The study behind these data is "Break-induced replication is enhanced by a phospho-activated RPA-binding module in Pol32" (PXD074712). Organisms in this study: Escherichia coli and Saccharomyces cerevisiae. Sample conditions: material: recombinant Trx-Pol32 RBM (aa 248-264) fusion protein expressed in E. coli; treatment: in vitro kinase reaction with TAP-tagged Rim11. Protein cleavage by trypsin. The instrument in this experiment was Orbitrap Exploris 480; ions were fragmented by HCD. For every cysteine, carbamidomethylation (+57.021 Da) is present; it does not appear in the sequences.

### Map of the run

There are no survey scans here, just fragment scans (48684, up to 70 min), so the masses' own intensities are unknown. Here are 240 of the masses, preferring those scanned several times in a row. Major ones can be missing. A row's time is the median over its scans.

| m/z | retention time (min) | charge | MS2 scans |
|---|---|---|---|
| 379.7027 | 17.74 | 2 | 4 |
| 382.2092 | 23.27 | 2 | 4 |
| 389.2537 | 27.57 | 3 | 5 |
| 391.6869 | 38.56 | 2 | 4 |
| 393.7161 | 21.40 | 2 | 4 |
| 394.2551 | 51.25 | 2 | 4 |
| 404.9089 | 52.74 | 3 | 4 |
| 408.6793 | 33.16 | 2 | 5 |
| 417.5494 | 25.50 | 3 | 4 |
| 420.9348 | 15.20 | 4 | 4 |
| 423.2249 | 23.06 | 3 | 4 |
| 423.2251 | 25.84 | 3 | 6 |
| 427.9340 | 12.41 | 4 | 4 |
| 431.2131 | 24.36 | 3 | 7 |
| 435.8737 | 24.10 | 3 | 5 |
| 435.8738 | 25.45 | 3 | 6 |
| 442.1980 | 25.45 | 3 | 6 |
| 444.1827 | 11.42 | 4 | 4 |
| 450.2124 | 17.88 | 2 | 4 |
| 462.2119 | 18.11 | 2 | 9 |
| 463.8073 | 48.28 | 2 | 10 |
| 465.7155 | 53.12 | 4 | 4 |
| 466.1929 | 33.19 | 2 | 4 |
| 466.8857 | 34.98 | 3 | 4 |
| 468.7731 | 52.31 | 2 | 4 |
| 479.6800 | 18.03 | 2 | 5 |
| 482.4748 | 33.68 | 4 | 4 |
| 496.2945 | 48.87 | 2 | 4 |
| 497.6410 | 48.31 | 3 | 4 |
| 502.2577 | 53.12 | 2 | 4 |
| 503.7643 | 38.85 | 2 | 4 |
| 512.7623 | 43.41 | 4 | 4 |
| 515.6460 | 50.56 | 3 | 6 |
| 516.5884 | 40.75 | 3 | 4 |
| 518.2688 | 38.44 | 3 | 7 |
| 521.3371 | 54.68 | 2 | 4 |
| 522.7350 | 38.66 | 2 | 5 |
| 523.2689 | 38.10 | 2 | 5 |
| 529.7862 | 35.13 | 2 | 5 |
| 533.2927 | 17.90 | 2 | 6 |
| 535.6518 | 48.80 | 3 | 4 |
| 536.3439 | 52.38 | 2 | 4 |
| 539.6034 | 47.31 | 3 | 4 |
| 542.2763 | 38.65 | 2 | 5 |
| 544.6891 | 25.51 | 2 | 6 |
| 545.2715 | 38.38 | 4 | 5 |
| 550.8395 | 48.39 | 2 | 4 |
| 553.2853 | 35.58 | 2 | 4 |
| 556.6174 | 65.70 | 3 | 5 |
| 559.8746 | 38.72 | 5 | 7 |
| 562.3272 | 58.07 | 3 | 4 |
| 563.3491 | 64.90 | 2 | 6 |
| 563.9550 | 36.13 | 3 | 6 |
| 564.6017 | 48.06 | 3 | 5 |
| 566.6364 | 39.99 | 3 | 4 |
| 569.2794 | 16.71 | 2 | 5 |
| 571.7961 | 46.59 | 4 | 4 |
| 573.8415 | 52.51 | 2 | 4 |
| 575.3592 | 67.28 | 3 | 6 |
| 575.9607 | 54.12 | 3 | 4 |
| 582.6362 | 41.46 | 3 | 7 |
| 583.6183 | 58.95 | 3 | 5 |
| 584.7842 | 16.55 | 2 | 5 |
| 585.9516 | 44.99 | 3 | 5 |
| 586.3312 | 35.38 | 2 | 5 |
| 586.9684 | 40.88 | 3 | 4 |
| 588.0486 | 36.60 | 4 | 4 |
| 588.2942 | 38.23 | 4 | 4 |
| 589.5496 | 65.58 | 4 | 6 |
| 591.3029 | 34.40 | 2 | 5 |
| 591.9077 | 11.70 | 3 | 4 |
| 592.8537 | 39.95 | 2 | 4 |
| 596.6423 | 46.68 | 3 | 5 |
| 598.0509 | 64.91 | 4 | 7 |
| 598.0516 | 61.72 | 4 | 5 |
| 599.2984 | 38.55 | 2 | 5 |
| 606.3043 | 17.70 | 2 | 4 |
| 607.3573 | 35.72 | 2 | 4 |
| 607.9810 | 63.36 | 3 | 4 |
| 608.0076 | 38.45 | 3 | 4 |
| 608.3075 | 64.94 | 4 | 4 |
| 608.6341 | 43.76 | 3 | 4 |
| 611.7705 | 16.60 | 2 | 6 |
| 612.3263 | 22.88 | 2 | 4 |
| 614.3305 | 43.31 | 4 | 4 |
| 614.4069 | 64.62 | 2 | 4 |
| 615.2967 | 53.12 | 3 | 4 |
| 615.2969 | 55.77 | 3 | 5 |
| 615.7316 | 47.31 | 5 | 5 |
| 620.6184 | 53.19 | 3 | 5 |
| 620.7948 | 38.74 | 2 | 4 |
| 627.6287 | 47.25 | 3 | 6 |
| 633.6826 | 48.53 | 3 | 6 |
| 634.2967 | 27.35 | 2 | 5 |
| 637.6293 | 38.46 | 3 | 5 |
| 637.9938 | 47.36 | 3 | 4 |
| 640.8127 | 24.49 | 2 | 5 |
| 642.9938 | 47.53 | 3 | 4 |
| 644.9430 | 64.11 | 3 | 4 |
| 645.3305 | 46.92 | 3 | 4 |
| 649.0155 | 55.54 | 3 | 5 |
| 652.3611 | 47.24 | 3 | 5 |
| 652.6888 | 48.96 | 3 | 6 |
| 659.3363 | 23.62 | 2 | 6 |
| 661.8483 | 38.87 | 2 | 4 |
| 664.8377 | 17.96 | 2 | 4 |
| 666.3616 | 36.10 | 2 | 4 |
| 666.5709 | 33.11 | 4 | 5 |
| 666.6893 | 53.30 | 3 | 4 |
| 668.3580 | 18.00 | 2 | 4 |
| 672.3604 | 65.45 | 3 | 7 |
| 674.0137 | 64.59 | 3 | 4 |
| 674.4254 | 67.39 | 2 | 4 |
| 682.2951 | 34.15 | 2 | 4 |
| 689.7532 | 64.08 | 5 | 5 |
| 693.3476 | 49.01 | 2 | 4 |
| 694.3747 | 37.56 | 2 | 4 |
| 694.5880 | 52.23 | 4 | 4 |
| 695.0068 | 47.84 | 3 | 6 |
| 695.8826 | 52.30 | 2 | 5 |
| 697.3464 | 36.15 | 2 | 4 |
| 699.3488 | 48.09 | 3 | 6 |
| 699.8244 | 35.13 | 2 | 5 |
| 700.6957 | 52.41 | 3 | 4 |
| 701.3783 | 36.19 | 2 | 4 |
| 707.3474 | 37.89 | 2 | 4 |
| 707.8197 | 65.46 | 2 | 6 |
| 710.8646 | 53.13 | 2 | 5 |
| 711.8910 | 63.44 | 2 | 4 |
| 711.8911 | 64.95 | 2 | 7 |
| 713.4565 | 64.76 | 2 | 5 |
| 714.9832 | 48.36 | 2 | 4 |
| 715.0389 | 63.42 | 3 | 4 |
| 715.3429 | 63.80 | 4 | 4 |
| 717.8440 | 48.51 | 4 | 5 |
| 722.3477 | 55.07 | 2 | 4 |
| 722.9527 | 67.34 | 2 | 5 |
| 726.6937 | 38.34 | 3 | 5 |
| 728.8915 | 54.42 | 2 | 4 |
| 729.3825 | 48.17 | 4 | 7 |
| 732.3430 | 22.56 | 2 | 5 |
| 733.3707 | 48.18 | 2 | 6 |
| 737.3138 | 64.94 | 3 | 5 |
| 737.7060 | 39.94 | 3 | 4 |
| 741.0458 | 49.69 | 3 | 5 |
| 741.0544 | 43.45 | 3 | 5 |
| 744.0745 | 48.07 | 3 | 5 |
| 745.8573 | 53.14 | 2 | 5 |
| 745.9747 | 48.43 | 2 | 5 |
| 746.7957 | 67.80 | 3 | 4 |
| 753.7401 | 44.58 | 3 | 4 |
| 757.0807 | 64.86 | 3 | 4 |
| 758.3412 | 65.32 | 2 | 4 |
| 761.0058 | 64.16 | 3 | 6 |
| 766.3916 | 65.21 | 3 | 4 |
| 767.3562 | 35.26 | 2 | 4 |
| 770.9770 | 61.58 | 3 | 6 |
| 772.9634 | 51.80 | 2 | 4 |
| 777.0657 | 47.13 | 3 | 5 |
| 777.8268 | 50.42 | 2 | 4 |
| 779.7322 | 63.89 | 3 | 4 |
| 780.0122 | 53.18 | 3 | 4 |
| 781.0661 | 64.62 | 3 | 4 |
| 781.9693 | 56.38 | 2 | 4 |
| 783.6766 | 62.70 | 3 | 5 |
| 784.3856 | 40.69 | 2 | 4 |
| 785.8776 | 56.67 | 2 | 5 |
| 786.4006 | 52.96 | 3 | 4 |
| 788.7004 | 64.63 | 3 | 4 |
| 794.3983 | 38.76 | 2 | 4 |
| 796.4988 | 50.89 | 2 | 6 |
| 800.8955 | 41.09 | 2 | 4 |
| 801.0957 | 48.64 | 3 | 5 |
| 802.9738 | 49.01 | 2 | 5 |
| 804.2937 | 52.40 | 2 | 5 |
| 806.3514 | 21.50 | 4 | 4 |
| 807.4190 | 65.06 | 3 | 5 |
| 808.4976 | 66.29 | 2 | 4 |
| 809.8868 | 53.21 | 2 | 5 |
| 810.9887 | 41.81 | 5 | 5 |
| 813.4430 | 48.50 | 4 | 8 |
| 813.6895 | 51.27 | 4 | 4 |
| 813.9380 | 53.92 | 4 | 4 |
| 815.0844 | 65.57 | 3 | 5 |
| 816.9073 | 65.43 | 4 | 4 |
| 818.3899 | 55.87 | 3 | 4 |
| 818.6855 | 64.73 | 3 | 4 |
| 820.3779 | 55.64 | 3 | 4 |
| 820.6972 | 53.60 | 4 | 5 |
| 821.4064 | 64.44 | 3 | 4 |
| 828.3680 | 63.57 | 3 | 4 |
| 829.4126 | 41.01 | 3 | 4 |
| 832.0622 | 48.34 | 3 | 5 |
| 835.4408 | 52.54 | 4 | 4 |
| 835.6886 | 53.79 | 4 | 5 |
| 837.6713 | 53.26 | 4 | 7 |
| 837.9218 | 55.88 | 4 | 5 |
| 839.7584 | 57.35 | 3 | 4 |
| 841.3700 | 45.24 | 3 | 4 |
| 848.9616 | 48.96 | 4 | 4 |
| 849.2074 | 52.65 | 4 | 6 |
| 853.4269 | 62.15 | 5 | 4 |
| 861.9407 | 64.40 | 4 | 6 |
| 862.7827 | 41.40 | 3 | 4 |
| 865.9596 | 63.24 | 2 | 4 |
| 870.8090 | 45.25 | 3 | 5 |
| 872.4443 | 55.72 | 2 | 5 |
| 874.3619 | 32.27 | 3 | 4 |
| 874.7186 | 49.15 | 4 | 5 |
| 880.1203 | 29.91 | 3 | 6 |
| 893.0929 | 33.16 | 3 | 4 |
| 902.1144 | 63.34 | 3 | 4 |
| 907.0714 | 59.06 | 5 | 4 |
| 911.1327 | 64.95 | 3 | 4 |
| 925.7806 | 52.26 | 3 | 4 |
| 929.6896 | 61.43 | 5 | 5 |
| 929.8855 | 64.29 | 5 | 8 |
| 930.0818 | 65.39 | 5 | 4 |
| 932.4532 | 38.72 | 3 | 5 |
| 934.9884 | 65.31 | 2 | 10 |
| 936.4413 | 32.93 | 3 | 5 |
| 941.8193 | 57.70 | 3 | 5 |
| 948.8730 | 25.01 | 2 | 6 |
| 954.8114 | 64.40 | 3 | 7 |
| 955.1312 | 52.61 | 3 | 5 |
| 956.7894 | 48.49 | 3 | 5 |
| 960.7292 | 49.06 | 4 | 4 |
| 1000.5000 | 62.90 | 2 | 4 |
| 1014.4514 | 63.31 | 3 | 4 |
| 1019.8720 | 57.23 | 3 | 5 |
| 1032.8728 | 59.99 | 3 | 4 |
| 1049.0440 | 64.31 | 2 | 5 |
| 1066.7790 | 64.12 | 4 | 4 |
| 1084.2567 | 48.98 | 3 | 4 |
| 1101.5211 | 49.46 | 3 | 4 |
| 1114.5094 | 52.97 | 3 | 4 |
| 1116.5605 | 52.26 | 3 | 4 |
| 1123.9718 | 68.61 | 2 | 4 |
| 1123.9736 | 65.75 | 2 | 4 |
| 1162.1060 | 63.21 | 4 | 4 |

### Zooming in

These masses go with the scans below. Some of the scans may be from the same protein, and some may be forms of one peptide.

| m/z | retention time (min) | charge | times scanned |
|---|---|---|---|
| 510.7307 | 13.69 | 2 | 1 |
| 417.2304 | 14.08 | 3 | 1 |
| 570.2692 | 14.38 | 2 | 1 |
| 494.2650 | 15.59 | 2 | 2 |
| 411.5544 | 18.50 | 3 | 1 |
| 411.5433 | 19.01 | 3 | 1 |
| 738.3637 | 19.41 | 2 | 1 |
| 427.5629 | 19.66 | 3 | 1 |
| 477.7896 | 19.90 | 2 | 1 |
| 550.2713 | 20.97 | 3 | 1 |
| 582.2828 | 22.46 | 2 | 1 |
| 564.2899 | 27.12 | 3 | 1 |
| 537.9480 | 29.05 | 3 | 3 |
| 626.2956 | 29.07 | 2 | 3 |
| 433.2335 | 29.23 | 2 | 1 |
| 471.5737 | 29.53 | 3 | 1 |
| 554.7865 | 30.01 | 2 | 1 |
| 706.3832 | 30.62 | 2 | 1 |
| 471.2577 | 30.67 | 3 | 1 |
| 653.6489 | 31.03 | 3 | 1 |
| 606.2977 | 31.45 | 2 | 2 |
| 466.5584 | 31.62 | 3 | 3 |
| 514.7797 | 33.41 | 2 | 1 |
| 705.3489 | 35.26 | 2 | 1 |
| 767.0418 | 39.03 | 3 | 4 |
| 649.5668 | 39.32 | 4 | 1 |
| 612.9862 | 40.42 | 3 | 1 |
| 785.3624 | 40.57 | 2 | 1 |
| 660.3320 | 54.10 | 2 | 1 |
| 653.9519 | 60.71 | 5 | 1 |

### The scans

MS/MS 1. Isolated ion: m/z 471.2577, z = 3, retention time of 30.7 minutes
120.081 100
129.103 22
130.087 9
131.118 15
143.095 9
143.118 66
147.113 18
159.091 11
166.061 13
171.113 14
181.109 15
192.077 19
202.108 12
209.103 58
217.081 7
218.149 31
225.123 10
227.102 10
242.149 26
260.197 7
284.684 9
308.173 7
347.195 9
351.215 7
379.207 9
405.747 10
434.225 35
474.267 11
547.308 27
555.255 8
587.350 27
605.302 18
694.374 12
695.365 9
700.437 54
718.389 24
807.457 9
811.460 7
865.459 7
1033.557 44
Suggested sequence: AVAHPELFLSEAK
Conf.: 99%
Alternative assignments: none found
From: PTS system fructose-specific EIIB'BC component (fruA, P20966)
Explained peaks: 147.11 (y1 +K), 218.15 (y2 +A), 347.20 (y3 +E), 434.23 (y4 +S), 547.31 (y5 +L), 694.37 (y6 +F), 807.46 (y7 +L), 1033.56 (y9 +PE), 171.11 (b2 +AV), 242.15 (b3 +A), 379.21 (b4 +H), 605.30 (b6 +PE), 718.39 (b7 +L), 865.46 (b8 +F), 129.10 (y1-H2O), 130.09 (y1-NH3), 209.10 (y4-NH3++), 143.12 (a2), 351.22 (a4), 217.08 (int SE), 227.10 (int PE), 308.17 (int VAH), 120.08 (Imm-F)

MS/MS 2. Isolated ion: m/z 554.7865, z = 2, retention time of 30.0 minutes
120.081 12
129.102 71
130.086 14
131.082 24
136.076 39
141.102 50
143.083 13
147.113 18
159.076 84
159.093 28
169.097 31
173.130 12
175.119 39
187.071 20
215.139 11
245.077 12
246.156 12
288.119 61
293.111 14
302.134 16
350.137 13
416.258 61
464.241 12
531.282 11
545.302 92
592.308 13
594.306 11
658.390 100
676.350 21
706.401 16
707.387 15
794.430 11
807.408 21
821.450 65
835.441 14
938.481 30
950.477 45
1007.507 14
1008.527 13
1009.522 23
Suggested sequence: TGEYLEGIAR
Conf.: 99%
Alternative assignments: none found
From: Ribosomal RNA large subunit methyltransferase J (rlmJ, P37634)
Explained peaks: 175.12 (y1 +R), 246.16 (y2 +A), 416.26 (y4 +GI), 545.30 (y5 +E), 658.39 (y6 +L), 821.45 (y7 +Y), 950.48 (y8 +E), 1007.51 (y9 +G), 159.08 (b2 +TG), 288.12 (b3 +E), 131.08 (a2), 187.07 (int GE), 293.11 (int EY), 350.14 (int GEY), 136.08 (Imm-Y)

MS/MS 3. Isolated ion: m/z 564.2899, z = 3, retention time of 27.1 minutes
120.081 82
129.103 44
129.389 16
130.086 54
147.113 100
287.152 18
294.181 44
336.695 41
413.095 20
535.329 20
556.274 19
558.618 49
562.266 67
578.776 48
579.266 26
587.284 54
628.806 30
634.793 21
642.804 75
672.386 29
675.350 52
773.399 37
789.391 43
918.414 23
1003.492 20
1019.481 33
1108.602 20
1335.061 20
Suggested sequence: FREELNETHQLFK
Conf.: 99%
Alternative assignments: none found
From: Probable protease SohB (sohB, P0AG14)
Explained peaks: 147.11 (y1 +K), 294.18 (y2 +F), 535.33 (y4 +QL), 672.39 (y5 +H), 336.70 (y5++), 562.27 (b4), 675.35 (b5 +L), 789.39 (b6 +N), 1019.48 (b8 +ET), 578.78 (b9++ +H), 642.80 (b10++ +Q), 129.10 (y1-H2O), 130.09 (y1-NH3), 287.15 (b2-NH3), 558.62 (prec-NH3+++), 120.08 (Imm-F)

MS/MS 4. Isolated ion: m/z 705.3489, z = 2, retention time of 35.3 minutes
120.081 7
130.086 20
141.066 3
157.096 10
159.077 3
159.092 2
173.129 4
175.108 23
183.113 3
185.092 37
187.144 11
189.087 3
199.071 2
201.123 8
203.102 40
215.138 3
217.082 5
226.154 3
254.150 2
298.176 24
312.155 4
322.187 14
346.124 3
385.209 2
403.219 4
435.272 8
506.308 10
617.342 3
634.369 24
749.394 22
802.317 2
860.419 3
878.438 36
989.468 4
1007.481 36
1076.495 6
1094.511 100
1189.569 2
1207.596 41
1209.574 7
Suggested sequence: TTLSEEDQALFR
Conf.: 99%
Alternative assignments: none found
From: Ribosome rescue factor SmrB (smrB, P0A8B2)
Explained peaks: 322.19 (y2 +FR), 435.27 (y3 +L), 506.31 (y4 +A), 634.37 (y5 +Q), 749.39 (y6 +D), 878.44 (y7 +E), 1007.48 (y8 +E), 1094.51 (y9 +S), 1207.60 (y10 +L), 203.10 (b2 +TT), 403.22 (b4 +LS), 617.34 (y5-NH3), 860.42 (y7-H2O), 989.47 (y8-H2O), 1076.50 (y9-H2O), 185.09 (b2-H2O), 298.18 (b3-H2O), 385.21 (b4-H2O), 175.11 (a2), 173.13 (int LS-CO), 183.11 (int LS-H2O), 187.14 (int TL-CO), 189.09 (int SE-CO), 199.07 (int SE-H2O), 201.12 (int LS), 215.14 (int TL), 217.08 (int SE), 346.12 (int SEE), 120.08 (Imm-F)

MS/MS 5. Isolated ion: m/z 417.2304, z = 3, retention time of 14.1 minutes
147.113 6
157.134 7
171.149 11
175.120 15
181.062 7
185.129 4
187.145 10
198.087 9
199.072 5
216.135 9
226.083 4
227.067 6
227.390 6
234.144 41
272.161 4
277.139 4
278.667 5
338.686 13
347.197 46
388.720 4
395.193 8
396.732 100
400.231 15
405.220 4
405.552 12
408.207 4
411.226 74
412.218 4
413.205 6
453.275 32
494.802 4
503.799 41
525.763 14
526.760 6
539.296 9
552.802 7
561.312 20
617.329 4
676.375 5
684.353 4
Suggested sequence: QDTIVHRPQR
Conf.: 99%
Alternative assignments: none found
From: Ribosome rescue factor SmrB (smrB, P0A8B2)
Explained peaks: 175.12 (y1 +R), 400.23 (y3 +PQ), 278.67 (y4++ +R), 347.20 (y5++ +H), 396.73 (y6++ +V), 453.28 (y7++ +I), 503.80 (y8++ +T), 561.31 (y9++ +D), 338.69 (y5-NH3++), 552.80 (y9-NH3++), 226.08 (b2-H2O), 227.07 (b2-NH3), 411.23 (prec-H2O+++)

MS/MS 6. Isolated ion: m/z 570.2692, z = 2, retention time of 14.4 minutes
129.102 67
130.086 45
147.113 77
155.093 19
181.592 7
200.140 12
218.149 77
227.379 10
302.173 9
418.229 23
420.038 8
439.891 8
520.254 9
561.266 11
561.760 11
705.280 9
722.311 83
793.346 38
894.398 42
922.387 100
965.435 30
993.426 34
Suggested sequence: RSFESDAEAK
Conf.: 99%
Alternative assignments: none found
From: Uncharacterized N-acetyltransferase YhbS (yhbS, P63419)
Explained peaks: 147.11 (y1 +K), 218.15 (y2 +A), 418.23 (y4 +AE), 520.25 (b4), 722.31 (b6 +SD), 793.35 (b7 +A), 922.39 (b8 +E), 993.43 (b9 +A), 129.10 (y1-H2O), 130.09 (y1-NH3), 200.14 (y2-H2O), 705.28 (b6-NH3), 894.40 (a8), 965.44 (a9), 561.27 (prec-H2O++), 561.76 (prec-NH3++)

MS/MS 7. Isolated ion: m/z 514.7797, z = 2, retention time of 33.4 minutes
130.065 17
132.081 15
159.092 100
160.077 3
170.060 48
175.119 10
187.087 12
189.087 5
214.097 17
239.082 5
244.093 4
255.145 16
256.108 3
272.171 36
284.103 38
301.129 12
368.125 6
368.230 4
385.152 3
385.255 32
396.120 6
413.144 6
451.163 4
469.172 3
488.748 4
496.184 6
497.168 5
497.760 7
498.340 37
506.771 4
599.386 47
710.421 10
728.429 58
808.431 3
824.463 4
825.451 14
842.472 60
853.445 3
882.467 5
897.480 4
Suggested sequence: WNETILPR
Conf.: 99%
Alternative assignments: none found
From: 2,3-bisphosphoglycerate-dependent phosphoglycerate mutase (gpmA, P62709)
Explained peaks: 175.12 (y1 +R), 272.17 (y2 +P), 385.26 (y3 +L), 498.34 (y4 +I), 599.39 (y5 +T), 728.43 (y6 +E), 842.47 (y7 +N), 301.13 (b2 +WN), 255.15 (y2-NH3), 368.23 (y3-NH3), 710.42 (y6-H2O), 824.46 (y7-H2O), 825.45 (y7-NH3), 284.10 (b2-NH3), 413.14 (b3-NH3), 244.09 (int NE), 159.09 (Imm-W)

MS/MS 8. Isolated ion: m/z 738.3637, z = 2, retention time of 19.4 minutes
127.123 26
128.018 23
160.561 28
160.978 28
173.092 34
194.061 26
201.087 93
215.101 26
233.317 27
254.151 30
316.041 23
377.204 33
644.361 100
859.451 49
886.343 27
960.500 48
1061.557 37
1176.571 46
Suggested sequence: EAVDTTSQPVATEK
Conf.: 99%
Alternative assignments: none found
From: Protein HemX (hemX, P09127)
Explained peaks: 377.20 (y3 +TEK), 644.36 (y6 +PVA), 859.45 (y8 +SQ), 960.50 (y9 +T), 1061.56 (y10 +T), 1176.57 (y11 +D), 201.09 (b2 +EA), 173.09 (a2), 215.10 (int VD)

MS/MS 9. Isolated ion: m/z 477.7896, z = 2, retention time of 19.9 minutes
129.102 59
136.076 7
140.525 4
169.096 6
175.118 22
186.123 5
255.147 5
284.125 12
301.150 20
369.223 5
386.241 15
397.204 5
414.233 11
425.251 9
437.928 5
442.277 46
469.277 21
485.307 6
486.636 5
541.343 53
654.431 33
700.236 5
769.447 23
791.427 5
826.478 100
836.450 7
Suggested sequence: KGDIVGPIR
Conf.: 99%
Alternative assignments: none found
From: Chaperone SurA (surA, P0ABZ8)
Explained peaks: 175.12 (y1 +R), 442.28 (y4 +GPI), 541.34 (y5 +V), 654.43 (y6 +I), 769.45 (y7 +D), 826.48 (y8 +G), 186.12 (b2 +KG), 301.15 (b3 +D), 414.23 (b4 +I), 425.25 (y4-NH3), 169.10 (b2-NH3), 284.13 (b3-NH3), 397.20 (b4-NH3), 386.24 (a4), 469.28 (prec-NH3++)

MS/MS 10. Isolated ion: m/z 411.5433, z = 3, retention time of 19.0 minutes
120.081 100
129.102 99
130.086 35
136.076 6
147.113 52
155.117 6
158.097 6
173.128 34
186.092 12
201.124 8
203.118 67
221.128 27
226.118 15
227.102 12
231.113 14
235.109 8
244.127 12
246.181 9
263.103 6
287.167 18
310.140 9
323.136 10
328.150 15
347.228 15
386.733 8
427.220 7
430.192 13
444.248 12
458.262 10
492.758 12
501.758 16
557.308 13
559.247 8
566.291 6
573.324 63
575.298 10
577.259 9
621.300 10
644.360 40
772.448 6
Suggested sequence: T[Dehydrated]FDDKAPETVK
Conf.: 85%
Alternative assignments: none found
From: Peptidyl-prolyl cis-trans isomerase B (ppiB, P23869)
Explained peaks: 147.11 (y1 +K), 246.18 (y2 +V), 347.23 (y3 +T), 573.32 (y5 +PE), 287.17 (y5++), 644.36 (y6 +A), 772.45 (y7 +K), 386.73 (y7++), 444.25 (y8++ +D), 501.76 (y9++ +D), 575.30 (y10++ +F), 231.11 (b2 +T[Dehydrated]F), 129.10 (y1-H2O), 130.09 (y1-NH3), 458.26 (y4-H2O), 492.76 (y9-H2O++), 566.29 (y10-H2O++), 203.12 (a2), 173.13 (int TV-CO), 201.12 (int TV), 227.10 (int PE), 235.11 (int FD-CO), 244.13 (int DK), 263.10 (int FD), 310.14 (int PET-H2O), 328.15 (int PET), 427.22 (int PETV), 430.19 (int DDKA), 120.08 (Imm-F)

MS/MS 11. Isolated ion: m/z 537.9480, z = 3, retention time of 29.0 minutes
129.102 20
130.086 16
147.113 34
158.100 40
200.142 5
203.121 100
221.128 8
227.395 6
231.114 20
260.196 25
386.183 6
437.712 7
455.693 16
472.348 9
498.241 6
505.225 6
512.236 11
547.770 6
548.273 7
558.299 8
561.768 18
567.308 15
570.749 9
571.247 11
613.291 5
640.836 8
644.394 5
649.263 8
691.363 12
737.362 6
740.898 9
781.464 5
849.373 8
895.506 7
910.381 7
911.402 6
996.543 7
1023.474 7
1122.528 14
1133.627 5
Suggested sequence: MVTFHTNHGDIVIK
Conf.: 99%
Alternative assignments: none found
From: Peptidyl-prolyl cis-trans isomerase B (ppiB, P23869)
Explained peaks: 147.11 (y1 +K), 260.20 (y2 +I), 472.35 (y4 +IV), 644.39 (y6 +GD), 781.46 (y7 +H), 895.51 (y8 +N), 996.54 (y9 +T), 1133.63 (y10 +H), 567.31 (y10++), 640.84 (y11++ +F), 691.36 (y12++ +T), 740.90 (y13++ +V), 231.11 (b2 +MV), 570.75 (b10++), 129.10 (y1-H2O), 130.09 (y1-NH3), 558.30 (y10-H2O++), 203.12 (a2), 386.18 (int TFH), 571.25 (b10++ 13C)

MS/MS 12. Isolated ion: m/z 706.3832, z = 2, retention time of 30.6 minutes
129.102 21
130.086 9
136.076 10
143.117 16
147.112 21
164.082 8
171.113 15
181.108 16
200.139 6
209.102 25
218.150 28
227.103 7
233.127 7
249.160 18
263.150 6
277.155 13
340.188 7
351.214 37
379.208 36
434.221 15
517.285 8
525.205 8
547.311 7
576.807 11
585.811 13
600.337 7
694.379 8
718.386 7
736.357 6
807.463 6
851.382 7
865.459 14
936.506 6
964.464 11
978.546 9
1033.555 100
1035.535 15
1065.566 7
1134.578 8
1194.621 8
The same neutral mass as scan 1, in a different charge state and at about the same time. The peaks in common include scan 1's b8, y1, y2, y4, y5, y6, y7 and y9.
Suggested sequence: AVAHPELFLSEAK
Conf.: 99%
Alternative assignments: none found
From: PTS system fructose-specific EIIB'BC component (fruA, P20966)
Explained peaks: 147.11 (y1 +K), 218.15 (y2 +A), 434.22 (y4 +SE), 547.31 (y5 +L), 694.38 (y6 +F), 807.46 (y7 +L), 936.51 (y8 +E), 1033.56 (y9 +P), 517.29 (y9++), 585.81 (y10++ +H), 171.11 (b2 +AV), 379.21 (b4 +AH), 718.39 (b7 +PEL), 865.46 (b8 +F), 978.55 (b9 +L), 1065.57 (b10 +S), 1194.62 (b11 +E), 129.10 (y1-H2O), 130.09 (y1-NH3), 200.14 (y2-H2O), 576.81 (y10-H2O++), 143.12 (a2), 351.21 (a4), 181.11 (int AH-CO), 209.10 (int AH), 227.10 (int PE), 340.19 (int PEL), 600.34 (int PELFL)
Looks chimeric with: YIVALDQGTTSSR [z=2] - 277.16 (b2), 736.36 (y7), 851.38 (y8), 964.46 (y9), 1134.58 (y11)

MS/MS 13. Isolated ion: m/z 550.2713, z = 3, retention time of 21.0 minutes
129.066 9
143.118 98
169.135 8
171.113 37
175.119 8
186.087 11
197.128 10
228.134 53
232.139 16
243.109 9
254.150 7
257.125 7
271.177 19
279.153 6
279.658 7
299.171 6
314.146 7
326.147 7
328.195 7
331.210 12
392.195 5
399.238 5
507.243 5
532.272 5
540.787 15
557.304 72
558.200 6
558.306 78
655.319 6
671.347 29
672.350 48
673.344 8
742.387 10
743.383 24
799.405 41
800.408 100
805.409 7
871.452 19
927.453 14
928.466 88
Suggested sequence: unidentified
Some peaks fit a peptide that may have been co-isolated: GLGAGANPEVGR [z=2] - 171.11 (b2), 175.12 (y1), 228.13 (b3), 232.14 (y2), 299.17 (b4), 331.21 (y3), 557.30 (y5), 671.35 (y6), 742.39 (y7), 799.41 (y8)

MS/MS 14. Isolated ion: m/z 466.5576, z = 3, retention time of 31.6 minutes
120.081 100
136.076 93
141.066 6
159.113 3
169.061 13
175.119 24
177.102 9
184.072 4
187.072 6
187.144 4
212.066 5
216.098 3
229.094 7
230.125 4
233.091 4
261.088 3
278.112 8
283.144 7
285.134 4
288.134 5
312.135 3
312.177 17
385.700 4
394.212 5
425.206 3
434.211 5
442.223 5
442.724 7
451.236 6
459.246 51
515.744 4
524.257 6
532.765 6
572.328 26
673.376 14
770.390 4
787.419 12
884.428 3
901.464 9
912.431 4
Suggested sequence: EGFYNNTIFHR
Conf.: 99%
Alternative assignments: none found
From: Peptidyl-prolyl cis-trans isomerase B (ppiB, P23869)
Explained peaks: 175.12 (y1 +R), 312.18 (y2 +H), 459.25 (y3 +F), 230.13 (y3++), 572.33 (y4 +I), 673.38 (y5 +T), 787.42 (y6 +N), 394.21 (y6++), 901.46 (y7 +N), 451.24 (y7++), 532.77 (y8++ +Y), 187.07 (b2 +EG), 442.22 (y3-NH3), 770.39 (y6-NH3), 385.70 (y6-NH3++), 884.43 (y7-NH3), 442.72 (y7-NH3++), 524.26 (y8-NH3++), 169.06 (b2-H2O), 216.10 (int NT), 229.09 (int NN), 278.11 (int YN), 285.13 (int FH), 120.08 (Imm-F), 136.08 (Imm-Y)

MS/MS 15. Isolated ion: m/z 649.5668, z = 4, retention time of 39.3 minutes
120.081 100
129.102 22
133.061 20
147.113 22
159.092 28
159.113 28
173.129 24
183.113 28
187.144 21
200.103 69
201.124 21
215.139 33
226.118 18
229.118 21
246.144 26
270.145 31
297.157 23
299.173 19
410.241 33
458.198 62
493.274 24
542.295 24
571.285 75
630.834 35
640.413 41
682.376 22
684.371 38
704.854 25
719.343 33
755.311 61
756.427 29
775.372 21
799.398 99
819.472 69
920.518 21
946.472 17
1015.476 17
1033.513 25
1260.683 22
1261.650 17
Suggested sequence: RGEDIIDFSMGNPDGATPPHIVEK
Conf.: 90%
Alternative assignments: none found
From: Glutamate-pyruvate aminotransferase AlaC (alaC, P77434)
Explained peaks: 147.11 (y1 +K), 819.47 (y7), 410.24 (y7++), 920.52 (y8 +T), 1260.68 (y12), 630.83 (y12++), 458.20 (b4), 571.29 (b5 +I), 684.37 (b6 +I), 799.40 (b7 +D), 946.47 (b8 +F), 1033.51 (b9 +S), 129.10 (y1-H2O), 1015.48 (b9-H2O), 201.12 (int DI-CO), 229.12 (int DI), 270.15 (int ATP), 120.08 (Imm-F)

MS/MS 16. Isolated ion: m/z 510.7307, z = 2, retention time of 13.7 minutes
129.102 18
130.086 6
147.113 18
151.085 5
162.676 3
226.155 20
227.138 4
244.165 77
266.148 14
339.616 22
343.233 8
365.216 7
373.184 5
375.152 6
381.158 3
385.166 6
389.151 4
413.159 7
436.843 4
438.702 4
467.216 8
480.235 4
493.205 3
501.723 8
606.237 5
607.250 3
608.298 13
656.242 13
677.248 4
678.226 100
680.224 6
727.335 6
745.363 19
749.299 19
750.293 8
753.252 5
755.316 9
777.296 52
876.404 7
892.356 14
Suggested sequence: SGMHQDVPK + a sodium ion in place of a proton (+21.982 Da) (site open)
Conf.: 90%
Alternative assignments: none found
From: Peptidyl-prolyl cis-trans isomerase B (ppiB, P23869)
Explained peaks: 147.11 (y1 +K), 244.17 (y2 +P), 343.23 (y3 +V), 480.24 (y4 +D[Cation:Na]), 608.30 (y5 +Q), 745.36 (y6 +H), 373.18 (y6++), 876.40 (y7 +M), 438.70 (y7++), 467.22 (y8++ +G), 413.16 (b4), 678.23 (b6 +QD[Cation:Na]), 339.62 (b6++), 777.30 (b7 +V), 389.15 (b7++), 129.10 (y1-H2O), 130.09 (y1-NH3), 226.16 (y2-H2O), 227.14 (y2-NH3), 385.17 (a4), 749.30 (a7), 501.72 (prec-H2O++)

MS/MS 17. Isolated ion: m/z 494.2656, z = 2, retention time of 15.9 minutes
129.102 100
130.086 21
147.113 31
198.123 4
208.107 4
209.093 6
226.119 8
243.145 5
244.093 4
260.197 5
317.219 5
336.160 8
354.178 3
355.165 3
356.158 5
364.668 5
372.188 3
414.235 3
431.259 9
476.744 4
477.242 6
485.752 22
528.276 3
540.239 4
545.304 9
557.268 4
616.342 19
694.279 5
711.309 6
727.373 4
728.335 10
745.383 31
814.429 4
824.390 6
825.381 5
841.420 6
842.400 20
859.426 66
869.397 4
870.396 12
Suggested sequence: KNEANNGLK
Conf.: 99%
Alternative assignments: none found
From: Peptidyl-prolyl cis-trans isomerase B (ppiB, P23869)
Explained peaks: 147.11 (y1 +K), 260.20 (y2 +L), 317.22 (y3 +G), 431.26 (y4 +N), 545.30 (y5 +N), 616.34 (y6 +A), 745.38 (y7 +E), 859.43 (y8 +N), 243.15 (b2 +KN), 372.19 (b3 +E), 557.27 (b5 +AN), 336.16 (b6++ +N), 728.34 (b7 +G), 364.67 (b7++), 841.42 (b8 +L), 129.10 (y1-H2O), 130.09 (y1-NH3), 414.24 (y4-NH3), 528.28 (y5-NH3), 727.37 (y7-H2O), 842.40 (y8-NH3), 226.12 (b2-NH3), 354.18 (b3-H2O), 355.17 (b3-NH3), 540.24 (b5-NH3), 711.31 (b7-NH3), 356.16 (b7-NH3++), 824.39 (b8-NH3), 485.75 (prec-NH3++), 244.09 (int NE)

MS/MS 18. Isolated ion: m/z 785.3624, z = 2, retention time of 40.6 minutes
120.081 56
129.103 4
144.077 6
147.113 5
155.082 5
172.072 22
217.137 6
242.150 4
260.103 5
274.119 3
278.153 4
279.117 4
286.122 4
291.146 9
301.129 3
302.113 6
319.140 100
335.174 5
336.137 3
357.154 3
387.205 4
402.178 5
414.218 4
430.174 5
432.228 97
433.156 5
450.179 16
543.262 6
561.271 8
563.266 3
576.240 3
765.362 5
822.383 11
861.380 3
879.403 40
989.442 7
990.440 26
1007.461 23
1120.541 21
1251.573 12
Suggested sequence: NGFMIQGGGFEPGMK
Conf.: 99%
Alternative assignments: none found
From: Peptidyl-prolyl cis-trans isomerase B (ppiB, P23869)
Explained peaks: 147.11 (y1 +K), 278.15 (y2 +M), 335.17 (y3 +G), 432.23 (y4 +P), 561.27 (y5 +E), 765.36 (y7 +GF), 822.38 (y8 +G), 879.40 (y9 +G), 1007.46 (y10 +Q), 1120.54 (y11 +I), 172.07 (b2 +NG), 319.14 (b3 +F), 450.18 (b4 +M), 563.27 (b5 +I), 129.10 (y1-H2O), 414.22 (y4-H2O), 543.26 (y5-H2O), 989.44 (y10-H2O), 990.44 (y10-NH3), 301.13 (b3-H2O), 302.11 (b3-NH3), 433.16 (b4-NH3), 144.08 (a2), 291.15 (a3), 155.08 (int PG), 242.15 (int IQ), 279.12 (int FM), 286.12 (int PGM), 336.14 (int GFM), 120.08 (Imm-F)

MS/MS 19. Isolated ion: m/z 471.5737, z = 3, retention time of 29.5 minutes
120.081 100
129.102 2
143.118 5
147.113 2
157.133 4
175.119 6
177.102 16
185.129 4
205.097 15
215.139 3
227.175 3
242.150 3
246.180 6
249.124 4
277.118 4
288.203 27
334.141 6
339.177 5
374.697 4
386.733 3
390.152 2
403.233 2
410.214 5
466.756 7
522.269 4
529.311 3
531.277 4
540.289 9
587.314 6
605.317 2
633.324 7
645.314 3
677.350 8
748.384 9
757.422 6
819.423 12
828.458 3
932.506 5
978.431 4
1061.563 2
Suggested sequence: FGFELAAHHDLR
Conf.: 99%
Alternative assignments: none found
From: Uncharacterized N-acetyltransferase YhbS (yhbS, P63419)
Explained peaks: 175.12 (y1 +R), 288.20 (y2 +L), 403.23 (y3 +D), 540.29 (y4 +H), 677.35 (y5 +H), 339.18 (y5++), 748.38 (y6 +A), 374.70 (y6++), 819.42 (y7 +A), 410.21 (y7++), 932.51 (y8 +L), 466.76 (y8++), 531.28 (y9++ +E), 633.32 (y11++ +GF), 205.10 (b2 +FG), 177.10 (a2), 157.13 (int LA-CO), 185.13 (int LA), 249.12 (int FE-CO), 277.12 (int FE), 334.14 (int GFE), 390.15 (int HHD), 120.08 (Imm-F)

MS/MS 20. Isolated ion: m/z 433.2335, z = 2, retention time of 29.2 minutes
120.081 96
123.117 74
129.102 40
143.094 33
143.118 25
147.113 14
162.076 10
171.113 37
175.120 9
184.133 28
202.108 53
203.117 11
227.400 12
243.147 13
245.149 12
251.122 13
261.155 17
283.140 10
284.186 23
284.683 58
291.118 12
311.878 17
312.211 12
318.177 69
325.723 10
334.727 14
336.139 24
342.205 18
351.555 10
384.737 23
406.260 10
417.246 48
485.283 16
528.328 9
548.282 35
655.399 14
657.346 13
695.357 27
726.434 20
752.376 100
Suggested sequence: IGFMVGNK
Conf.: 99%
Alternative assignments: none found
From: Glutamate-pyruvate aminotransferase AlaC (alaC, P77434)
Explained peaks: 147.11 (y1 +K), 261.16 (y2 +N), 417.25 (y4 +VG), 695.36 (y6 +FM), 752.38 (y7 +G), 171.11 (b2 +IG), 129.10 (y1-H2O), 243.15 (y2-H2O), 143.12 (a2), 336.14 (int GFM), 120.08 (Imm-F)

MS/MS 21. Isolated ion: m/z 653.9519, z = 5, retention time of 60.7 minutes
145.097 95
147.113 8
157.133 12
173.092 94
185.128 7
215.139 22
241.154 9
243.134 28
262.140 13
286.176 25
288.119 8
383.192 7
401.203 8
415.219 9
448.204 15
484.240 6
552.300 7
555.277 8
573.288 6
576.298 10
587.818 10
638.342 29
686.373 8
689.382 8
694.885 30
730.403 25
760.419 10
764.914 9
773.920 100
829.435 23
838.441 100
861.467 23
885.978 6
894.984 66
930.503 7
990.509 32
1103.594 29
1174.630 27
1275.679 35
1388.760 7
Suggested sequence: LLVAAQAVPRHQEETYRQALENVSTWVR at M+1
Conf.: 60%
Alternative assignments: none found
From: Protein HemX (hemX, P09127), if the peptide is right
Explained peaks: 861.47 (y7), 990.51 (y8 +E), 1103.59 (y9 +L), 552.30 (y9++), 1174.63 (y10 +A), 587.82 (y10++), 894.98 (b16-H2O++)

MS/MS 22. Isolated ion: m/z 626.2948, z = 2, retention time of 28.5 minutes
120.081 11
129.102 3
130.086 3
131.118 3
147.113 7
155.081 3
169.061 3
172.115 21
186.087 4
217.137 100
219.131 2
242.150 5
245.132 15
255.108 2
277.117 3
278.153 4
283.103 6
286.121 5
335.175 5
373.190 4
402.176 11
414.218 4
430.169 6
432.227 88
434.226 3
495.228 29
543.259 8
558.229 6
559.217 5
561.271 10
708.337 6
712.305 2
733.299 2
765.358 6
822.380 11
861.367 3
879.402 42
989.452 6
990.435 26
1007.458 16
Relative to scan 18, this peptide measures about 318.14 Da lighter. The peaks in common include scan 18's y2, y3, y4, y5, y7, y8, y9 and y10. Moved by the same mass: scan 18's b5 to 245.13 (b2 here).
Suggested sequence: MIQGGGFEPGMK
Conf.: 99%
Alternative assignments: none found
From: Peptidyl-prolyl cis-trans isomerase B (ppiB, P23869)
Explained peaks: 147.11 (y1 +K), 278.15 (y2 +M), 335.18 (y3 +G), 432.23 (y4 +P), 561.27 (y5 +E), 708.34 (y6 +F), 765.36 (y7 +G), 822.38 (y8 +G), 879.40 (y9 +G), 1007.46 (y10 +Q), 245.13 (b2 +MI), 373.19 (b3 +Q), 129.10 (y1-H2O), 130.09 (y1-NH3), 414.22 (y4-H2O), 543.26 (y5-H2O), 989.45 (y10-H2O), 990.44 (y10-NH3), 495.23 (y10-H2O++), 217.14 (a2), 155.08 (int PG), 186.09 (int QG), 242.15 (int IQ), 277.12 (int FE), 286.12 (int PGM), 120.08 (Imm-F)

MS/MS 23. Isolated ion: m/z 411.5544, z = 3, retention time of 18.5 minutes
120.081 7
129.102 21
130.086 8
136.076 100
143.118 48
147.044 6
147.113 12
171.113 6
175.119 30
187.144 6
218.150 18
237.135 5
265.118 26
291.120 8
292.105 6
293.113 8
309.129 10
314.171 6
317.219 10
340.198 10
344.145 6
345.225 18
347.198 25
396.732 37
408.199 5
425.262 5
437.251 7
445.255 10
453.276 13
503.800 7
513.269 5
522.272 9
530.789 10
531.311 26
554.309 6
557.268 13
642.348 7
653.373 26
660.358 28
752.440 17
Compared with scan 5, this peptide measures about 17.03 Da lighter. Shared peaks include scan 5's y1, y5++, y6++, y7++ and y8++.
Suggested sequence: [Gln->pyro-Glu]-QDTIVHRPQR
Conf.: 99%
Alternative assignments: none found
From: Ribosome rescue factor SmrB (smrB, P0A8B2)
Explained peaks: 175.12 (y1 +R), 347.20 (y5++), 396.73 (y6++ +V), 453.28 (y7++ +I), 503.80 (y8++ +T)

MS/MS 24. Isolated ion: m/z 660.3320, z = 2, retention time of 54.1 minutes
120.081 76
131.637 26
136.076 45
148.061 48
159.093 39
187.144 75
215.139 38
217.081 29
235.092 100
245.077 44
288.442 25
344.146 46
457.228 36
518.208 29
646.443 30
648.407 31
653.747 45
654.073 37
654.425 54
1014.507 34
Suggested sequence: EDVIIESVTVSE
Conf.: 90%
Alternative assignments: none found
From: Peptidyl-prolyl cis-trans isomerase B (ppiB, P23869)
Explained peaks: 148.06 (y1 +E), 235.09 (y2 +S), 245.08 (b2 +ED), 344.15 (b3 +V), 457.23 (b4 +I), 217.08 (a2)

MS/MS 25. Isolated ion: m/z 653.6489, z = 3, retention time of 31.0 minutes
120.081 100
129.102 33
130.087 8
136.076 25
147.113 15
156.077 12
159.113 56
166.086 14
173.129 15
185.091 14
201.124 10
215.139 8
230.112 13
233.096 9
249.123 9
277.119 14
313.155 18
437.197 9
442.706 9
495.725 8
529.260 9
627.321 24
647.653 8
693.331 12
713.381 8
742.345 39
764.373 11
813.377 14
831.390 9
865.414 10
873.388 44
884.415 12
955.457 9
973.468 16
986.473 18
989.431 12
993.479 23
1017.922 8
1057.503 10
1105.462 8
Suggested sequence: EMKEELAAALMDSHQQK
Conf.: 90%
Alternative assignments: none found
From: Probable protease SohB (sohB, P0AG14)
Explained peaks: 147.11 (y1 +K), 627.32 (y5), 742.35 (y6 +D), 873.39 (y7 +M), 437.20 (y7++), 986.47 (y8 +L), 1057.50 (y9 +A), 529.26 (y9++), 831.39 (b7), 973.47 (b9 +AA), 129.10 (y1-H2O), 130.09 (y1-NH3), 813.38 (b7-H2O), 884.42 (b8-H2O), 442.71 (b8-H2O++), 955.46 (b9-H2O), 233.10 (a2), 647.65 (prec-H2O+++)

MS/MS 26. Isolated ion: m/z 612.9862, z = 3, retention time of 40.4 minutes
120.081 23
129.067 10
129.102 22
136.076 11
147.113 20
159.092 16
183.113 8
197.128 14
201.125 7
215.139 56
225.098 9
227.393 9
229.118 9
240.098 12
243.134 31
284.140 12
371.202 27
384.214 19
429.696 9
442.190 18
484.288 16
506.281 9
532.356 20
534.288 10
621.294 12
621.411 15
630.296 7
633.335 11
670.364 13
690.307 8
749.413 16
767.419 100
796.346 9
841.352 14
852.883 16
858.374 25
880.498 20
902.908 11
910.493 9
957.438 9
Suggested sequence: LEQQMNNVLPWLHSK
Conf.: 99%
Alternative assignments: none found
From: Ribosomal RNA large subunit methyltransferase J (rlmJ, P37634)
Explained peaks: 147.11 (y1 +K), 371.20 (y3 +HS), 484.29 (y4 +L), 670.36 (y5 +W), 767.42 (y6 +P), 384.21 (y6++), 880.50 (y7 +L), 243.13 (b2 +LE), 630.30 (b5 +QQM), 858.37 (b7 +NN), 957.44 (b8 +V), 129.10 (y1-H2O), 749.41 (y6-H2O), 841.35 (b7-NH3), 215.14 (a2), 225.10 (int HS), 284.14 (int PW), 159.09 (Imm-W)

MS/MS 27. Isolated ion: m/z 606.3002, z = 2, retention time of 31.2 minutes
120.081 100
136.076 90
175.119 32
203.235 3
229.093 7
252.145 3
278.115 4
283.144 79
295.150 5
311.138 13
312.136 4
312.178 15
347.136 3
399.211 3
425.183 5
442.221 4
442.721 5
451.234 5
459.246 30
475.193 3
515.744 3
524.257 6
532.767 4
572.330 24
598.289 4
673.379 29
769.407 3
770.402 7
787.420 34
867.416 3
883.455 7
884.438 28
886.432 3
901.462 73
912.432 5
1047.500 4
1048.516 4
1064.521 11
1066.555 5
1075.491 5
Relative to scan 14, the neutral mass is about 186.07 Da lighter. Recurring here: that scan's y2, y3, y4, y5, y6, y7, y7++ and y8++.
Suggested sequence: FYNNTIFHR
Conf.: 99%
Alternative assignments: none found
From: Peptidyl-prolyl cis-trans isomerase B (ppiB, P23869)
Explained peaks: 175.12 (y1 +R), 312.18 (y2 +H), 459.25 (y3 +F), 572.33 (y4 +I), 673.38 (y5 +T), 787.42 (y6 +N), 901.46 (y7 +N), 451.23 (y7++), 1064.52 (y8 +Y), 532.77 (y8++), 311.14 (b2 +FY), 425.18 (b3 +N), 295.15 (y2-NH3), 442.22 (y3-NH3), 769.41 (y6-H2O), 770.40 (y6-NH3), 883.46 (y7-H2O), 884.44 (y7-NH3), 442.72 (y7-NH3++), 1047.50 (y8-NH3), 524.26 (y8-NH3++), 283.14 (a2), 229.09 (int NN), 278.12 (int YN), 120.08 (Imm-F), 136.08 (Imm-Y)

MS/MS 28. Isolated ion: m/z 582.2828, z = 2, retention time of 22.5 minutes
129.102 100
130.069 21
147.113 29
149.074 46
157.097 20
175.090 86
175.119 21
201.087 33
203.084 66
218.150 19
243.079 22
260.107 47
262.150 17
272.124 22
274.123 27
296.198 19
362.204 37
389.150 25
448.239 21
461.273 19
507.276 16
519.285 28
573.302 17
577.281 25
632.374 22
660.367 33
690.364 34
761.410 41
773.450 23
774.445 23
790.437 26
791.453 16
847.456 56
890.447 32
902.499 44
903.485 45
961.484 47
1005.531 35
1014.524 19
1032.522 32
Suggested sequence: MAAEAIETEAK
Conf.: 99%
Alternative assignments: none found
From: PTS system fructose-specific EIIB'BC component (fruA, P20966)
Explained peaks: 147.11 (y1 +K), 218.15 (y2 +A), 448.24 (y4 +TE), 577.28 (y5 +E), 690.36 (y6 +I), 761.41 (y7 +A), 890.45 (y8 +E), 961.48 (y9 +A), 1032.52 (y10 +A), 203.08 (b2 +MA), 274.12 (b3 +A), 129.10 (y1-H2O), 1014.52 (y10-H2O), 175.09 (a2), 272.12 (int AAE)

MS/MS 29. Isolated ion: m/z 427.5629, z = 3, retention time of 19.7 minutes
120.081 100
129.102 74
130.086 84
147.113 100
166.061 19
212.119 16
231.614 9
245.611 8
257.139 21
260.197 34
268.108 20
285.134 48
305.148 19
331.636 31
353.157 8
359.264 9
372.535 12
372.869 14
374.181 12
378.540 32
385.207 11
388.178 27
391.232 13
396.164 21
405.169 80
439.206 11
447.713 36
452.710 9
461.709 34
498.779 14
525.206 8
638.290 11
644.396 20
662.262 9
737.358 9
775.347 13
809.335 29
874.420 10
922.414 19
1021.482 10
Compared with scan 11, the neutral mass is about 331.16 Da lighter. The peaks in common include scan 11's y1, y2 and y6. Moved by the same mass, divided by the ion's charge: that scan's b10++ to 405.17 (b7++ here).
Suggested sequence: FHTNHGDIVIK
Conf.: 99%
Alternative assignments: none found
From: Peptidyl-prolyl cis-trans isomerase B (ppiB, P23869)
Explained peaks: 147.11 (y1 +K), 260.20 (y2 +I), 359.26 (y3 +V), 644.40 (y6 +GDI), 391.23 (y7++ +H), 498.78 (y9++ +TN), 378.54 (y10+++ +H), 285.13 (b2 +FH), 809.34 (b7), 405.17 (b7++), 922.41 (b8 +I), 461.71 (b8++), 1021.48 (b9 +V), 129.10 (y1-H2O), 130.09 (y1-NH3), 396.16 (b7-H2O++), 452.71 (b8-H2O++), 257.14 (a2), 353.16 (int HTN), 385.21 (int GDIV), 120.08 (Imm-F)

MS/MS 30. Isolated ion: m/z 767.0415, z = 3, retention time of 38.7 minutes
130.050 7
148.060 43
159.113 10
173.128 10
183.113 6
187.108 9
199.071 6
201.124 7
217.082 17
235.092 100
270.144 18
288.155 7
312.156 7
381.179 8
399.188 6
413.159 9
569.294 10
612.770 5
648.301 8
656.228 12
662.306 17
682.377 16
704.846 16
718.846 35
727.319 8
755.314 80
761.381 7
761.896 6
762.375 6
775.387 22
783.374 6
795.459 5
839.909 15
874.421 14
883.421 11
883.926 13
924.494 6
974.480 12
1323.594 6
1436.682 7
Against scan 24, the neutral mass is about 979.45 Da heavier. Recurring here: scan 24's y1 and y2. Moved by the same mass: that scan's b3 to 1323.59 (b12 here), b4 to 1436.68 (b13 here).
Suggested sequence: SGMHQDVPKEDVIIESVTVSE
Conf.: 99%
Alternative assignments: none found
From: Peptidyl-prolyl cis-trans isomerase B (ppiB, P23869)
Explained peaks: 148.06 (y1 +E), 235.09 (y2 +S), 413.16 (b4), 755.31 (b7 +QDV), 612.77 (b11++), 1323.59 (b12 +V), 662.31 (b12++), 1436.68 (b13 +I), 718.85 (b13++), 775.39 (b14++ +I), 839.91 (b15++ +E), 883.42 (b16++ +S), 130.05 (y1-H2O), 217.08 (y2-H2O), 874.42 (b16-H2O++), 974.48 (b18-H2O++), 727.32 (a7), 159.11 (int SV-CO), 173.13 (int VT-CO), 183.11 (int VT-H2O), 187.11 (int SV), 201.12 (int VT), 270.14 (int SVT-H2O), 288.16 (int SVT), 312.16 (int DVP), 569.29 (int PKEDV), 682.38 (int PKEDVI), 883.93 (b16++ 13C)

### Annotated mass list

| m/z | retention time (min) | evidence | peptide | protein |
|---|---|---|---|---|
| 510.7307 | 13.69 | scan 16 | SGMHQDVPK with a sodium ion in place of a proton (+21.982 Da) (unlocalised) | ppiB |
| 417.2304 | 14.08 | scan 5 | QDTIVHRPQR | smrB |
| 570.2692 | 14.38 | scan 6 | RSFESDAEAK | yhbS |
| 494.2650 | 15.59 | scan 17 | KNEANNGLK | ppiB |
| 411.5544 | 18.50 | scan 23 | [Gln->pyro-Glu]-QDTIVHRPQR | smrB |
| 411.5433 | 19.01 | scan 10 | T[Dehydrated]FDDKAPETVK | ppiB |
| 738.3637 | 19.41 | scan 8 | EAVDTTSQPVATEK | hemX |
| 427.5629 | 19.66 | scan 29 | FHTNHGDIVIK | ppiB |
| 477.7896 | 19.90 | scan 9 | KGDIVGPIR | surA |
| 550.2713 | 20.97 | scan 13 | unknown | - |
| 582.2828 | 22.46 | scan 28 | MAAEAIETEAK | fruA |
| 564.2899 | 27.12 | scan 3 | FREELNETHQLFK | sohB |
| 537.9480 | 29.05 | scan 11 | MVTFHTNHGDIVIK | ppiB |
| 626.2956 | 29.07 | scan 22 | MIQGGGFEPGMK | ppiB |
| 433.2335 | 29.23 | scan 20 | IGFMVGNK | alaC |
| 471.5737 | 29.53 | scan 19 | FGFELAAHHDLR | yhbS |
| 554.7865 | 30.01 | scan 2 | TGEYLEGIAR | rlmJ |
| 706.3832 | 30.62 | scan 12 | AVAHPELFLSEAK | fruA |
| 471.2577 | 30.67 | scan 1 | AVAHPELFLSEAK | fruA |
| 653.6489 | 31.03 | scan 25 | EMKEELAAALMDSHQQK | sohB |
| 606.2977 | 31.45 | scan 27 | FYNNTIFHR | ppiB |
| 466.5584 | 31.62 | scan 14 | EGFYNNTIFHR | ppiB |
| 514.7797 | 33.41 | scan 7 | WNETILPR | gpmA |
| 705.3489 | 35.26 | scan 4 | TTLSEEDQALFR | smrB |
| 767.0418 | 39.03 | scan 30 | SGMHQDVPKEDVIIESVTVSE | ppiB |
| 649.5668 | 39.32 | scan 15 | RGEDIIDFSMGNPDGATPPHIVEK | alaC |
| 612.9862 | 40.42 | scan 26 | LEQQMNNVLPWLHSK | rlmJ |
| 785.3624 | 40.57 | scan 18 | NGFMIQGGGFEPGMK | ppiB |
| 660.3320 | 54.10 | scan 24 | EDVIIESVTVSE | ppiB |
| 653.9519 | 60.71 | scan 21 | LLVAAQAVPRHQEETYRQALENVSTWVR at M+1 (uncertain) | hemX, if the peptide is right |

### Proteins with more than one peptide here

- Scans 1, 12 and 28: 2 peptides of PTS system fructose-specific EIIB'BC component (fruA, P20966). These scans cover residues 70-82 and 121-131 of its 563 residues.
- Scans 2 and 26: 2 peptides of Ribosomal RNA large subunit methyltransferase J (rlmJ, P37634). These scans cover residues 58-67 and 249-263 of its 280 residues.
- Scans 3 and 25: 2 peptides of Probable protease SohB (sohB, P0AG14). These scans cover residues 53-69 and 247-259 of its 349 residues.
- Scans 4, 5 and 23: 2 peptides of Ribosome rescue factor SmrB (smrB, P0A8B2). These scans cover residues 5-16 and 27-36 of its 183 residues.
- Scans 6 and 19: 2 peptides of Uncharacterized N-acetyltransferase YhbS (yhbS, P63419). These scans cover residues 20-29 and 120-131 of its 167 residues.
- Scans 10, 11, 14, 16, 17, 18, 22, 24, 27, 29 and 30: 11 peptides of Peptidyl-prolyl cis-trans isomerase B (ppiB, P23869). These scans cover residues 1-25, 33-43, 46-60, 69-77 and 144-164 of its 164 residues.
- Scans 15 and 20: 2 peptides of Glutamate-pyruvate aminotransferase AlaC (alaC, P77434). These scans cover residues 34-57 and 253-260 of its 412 residues.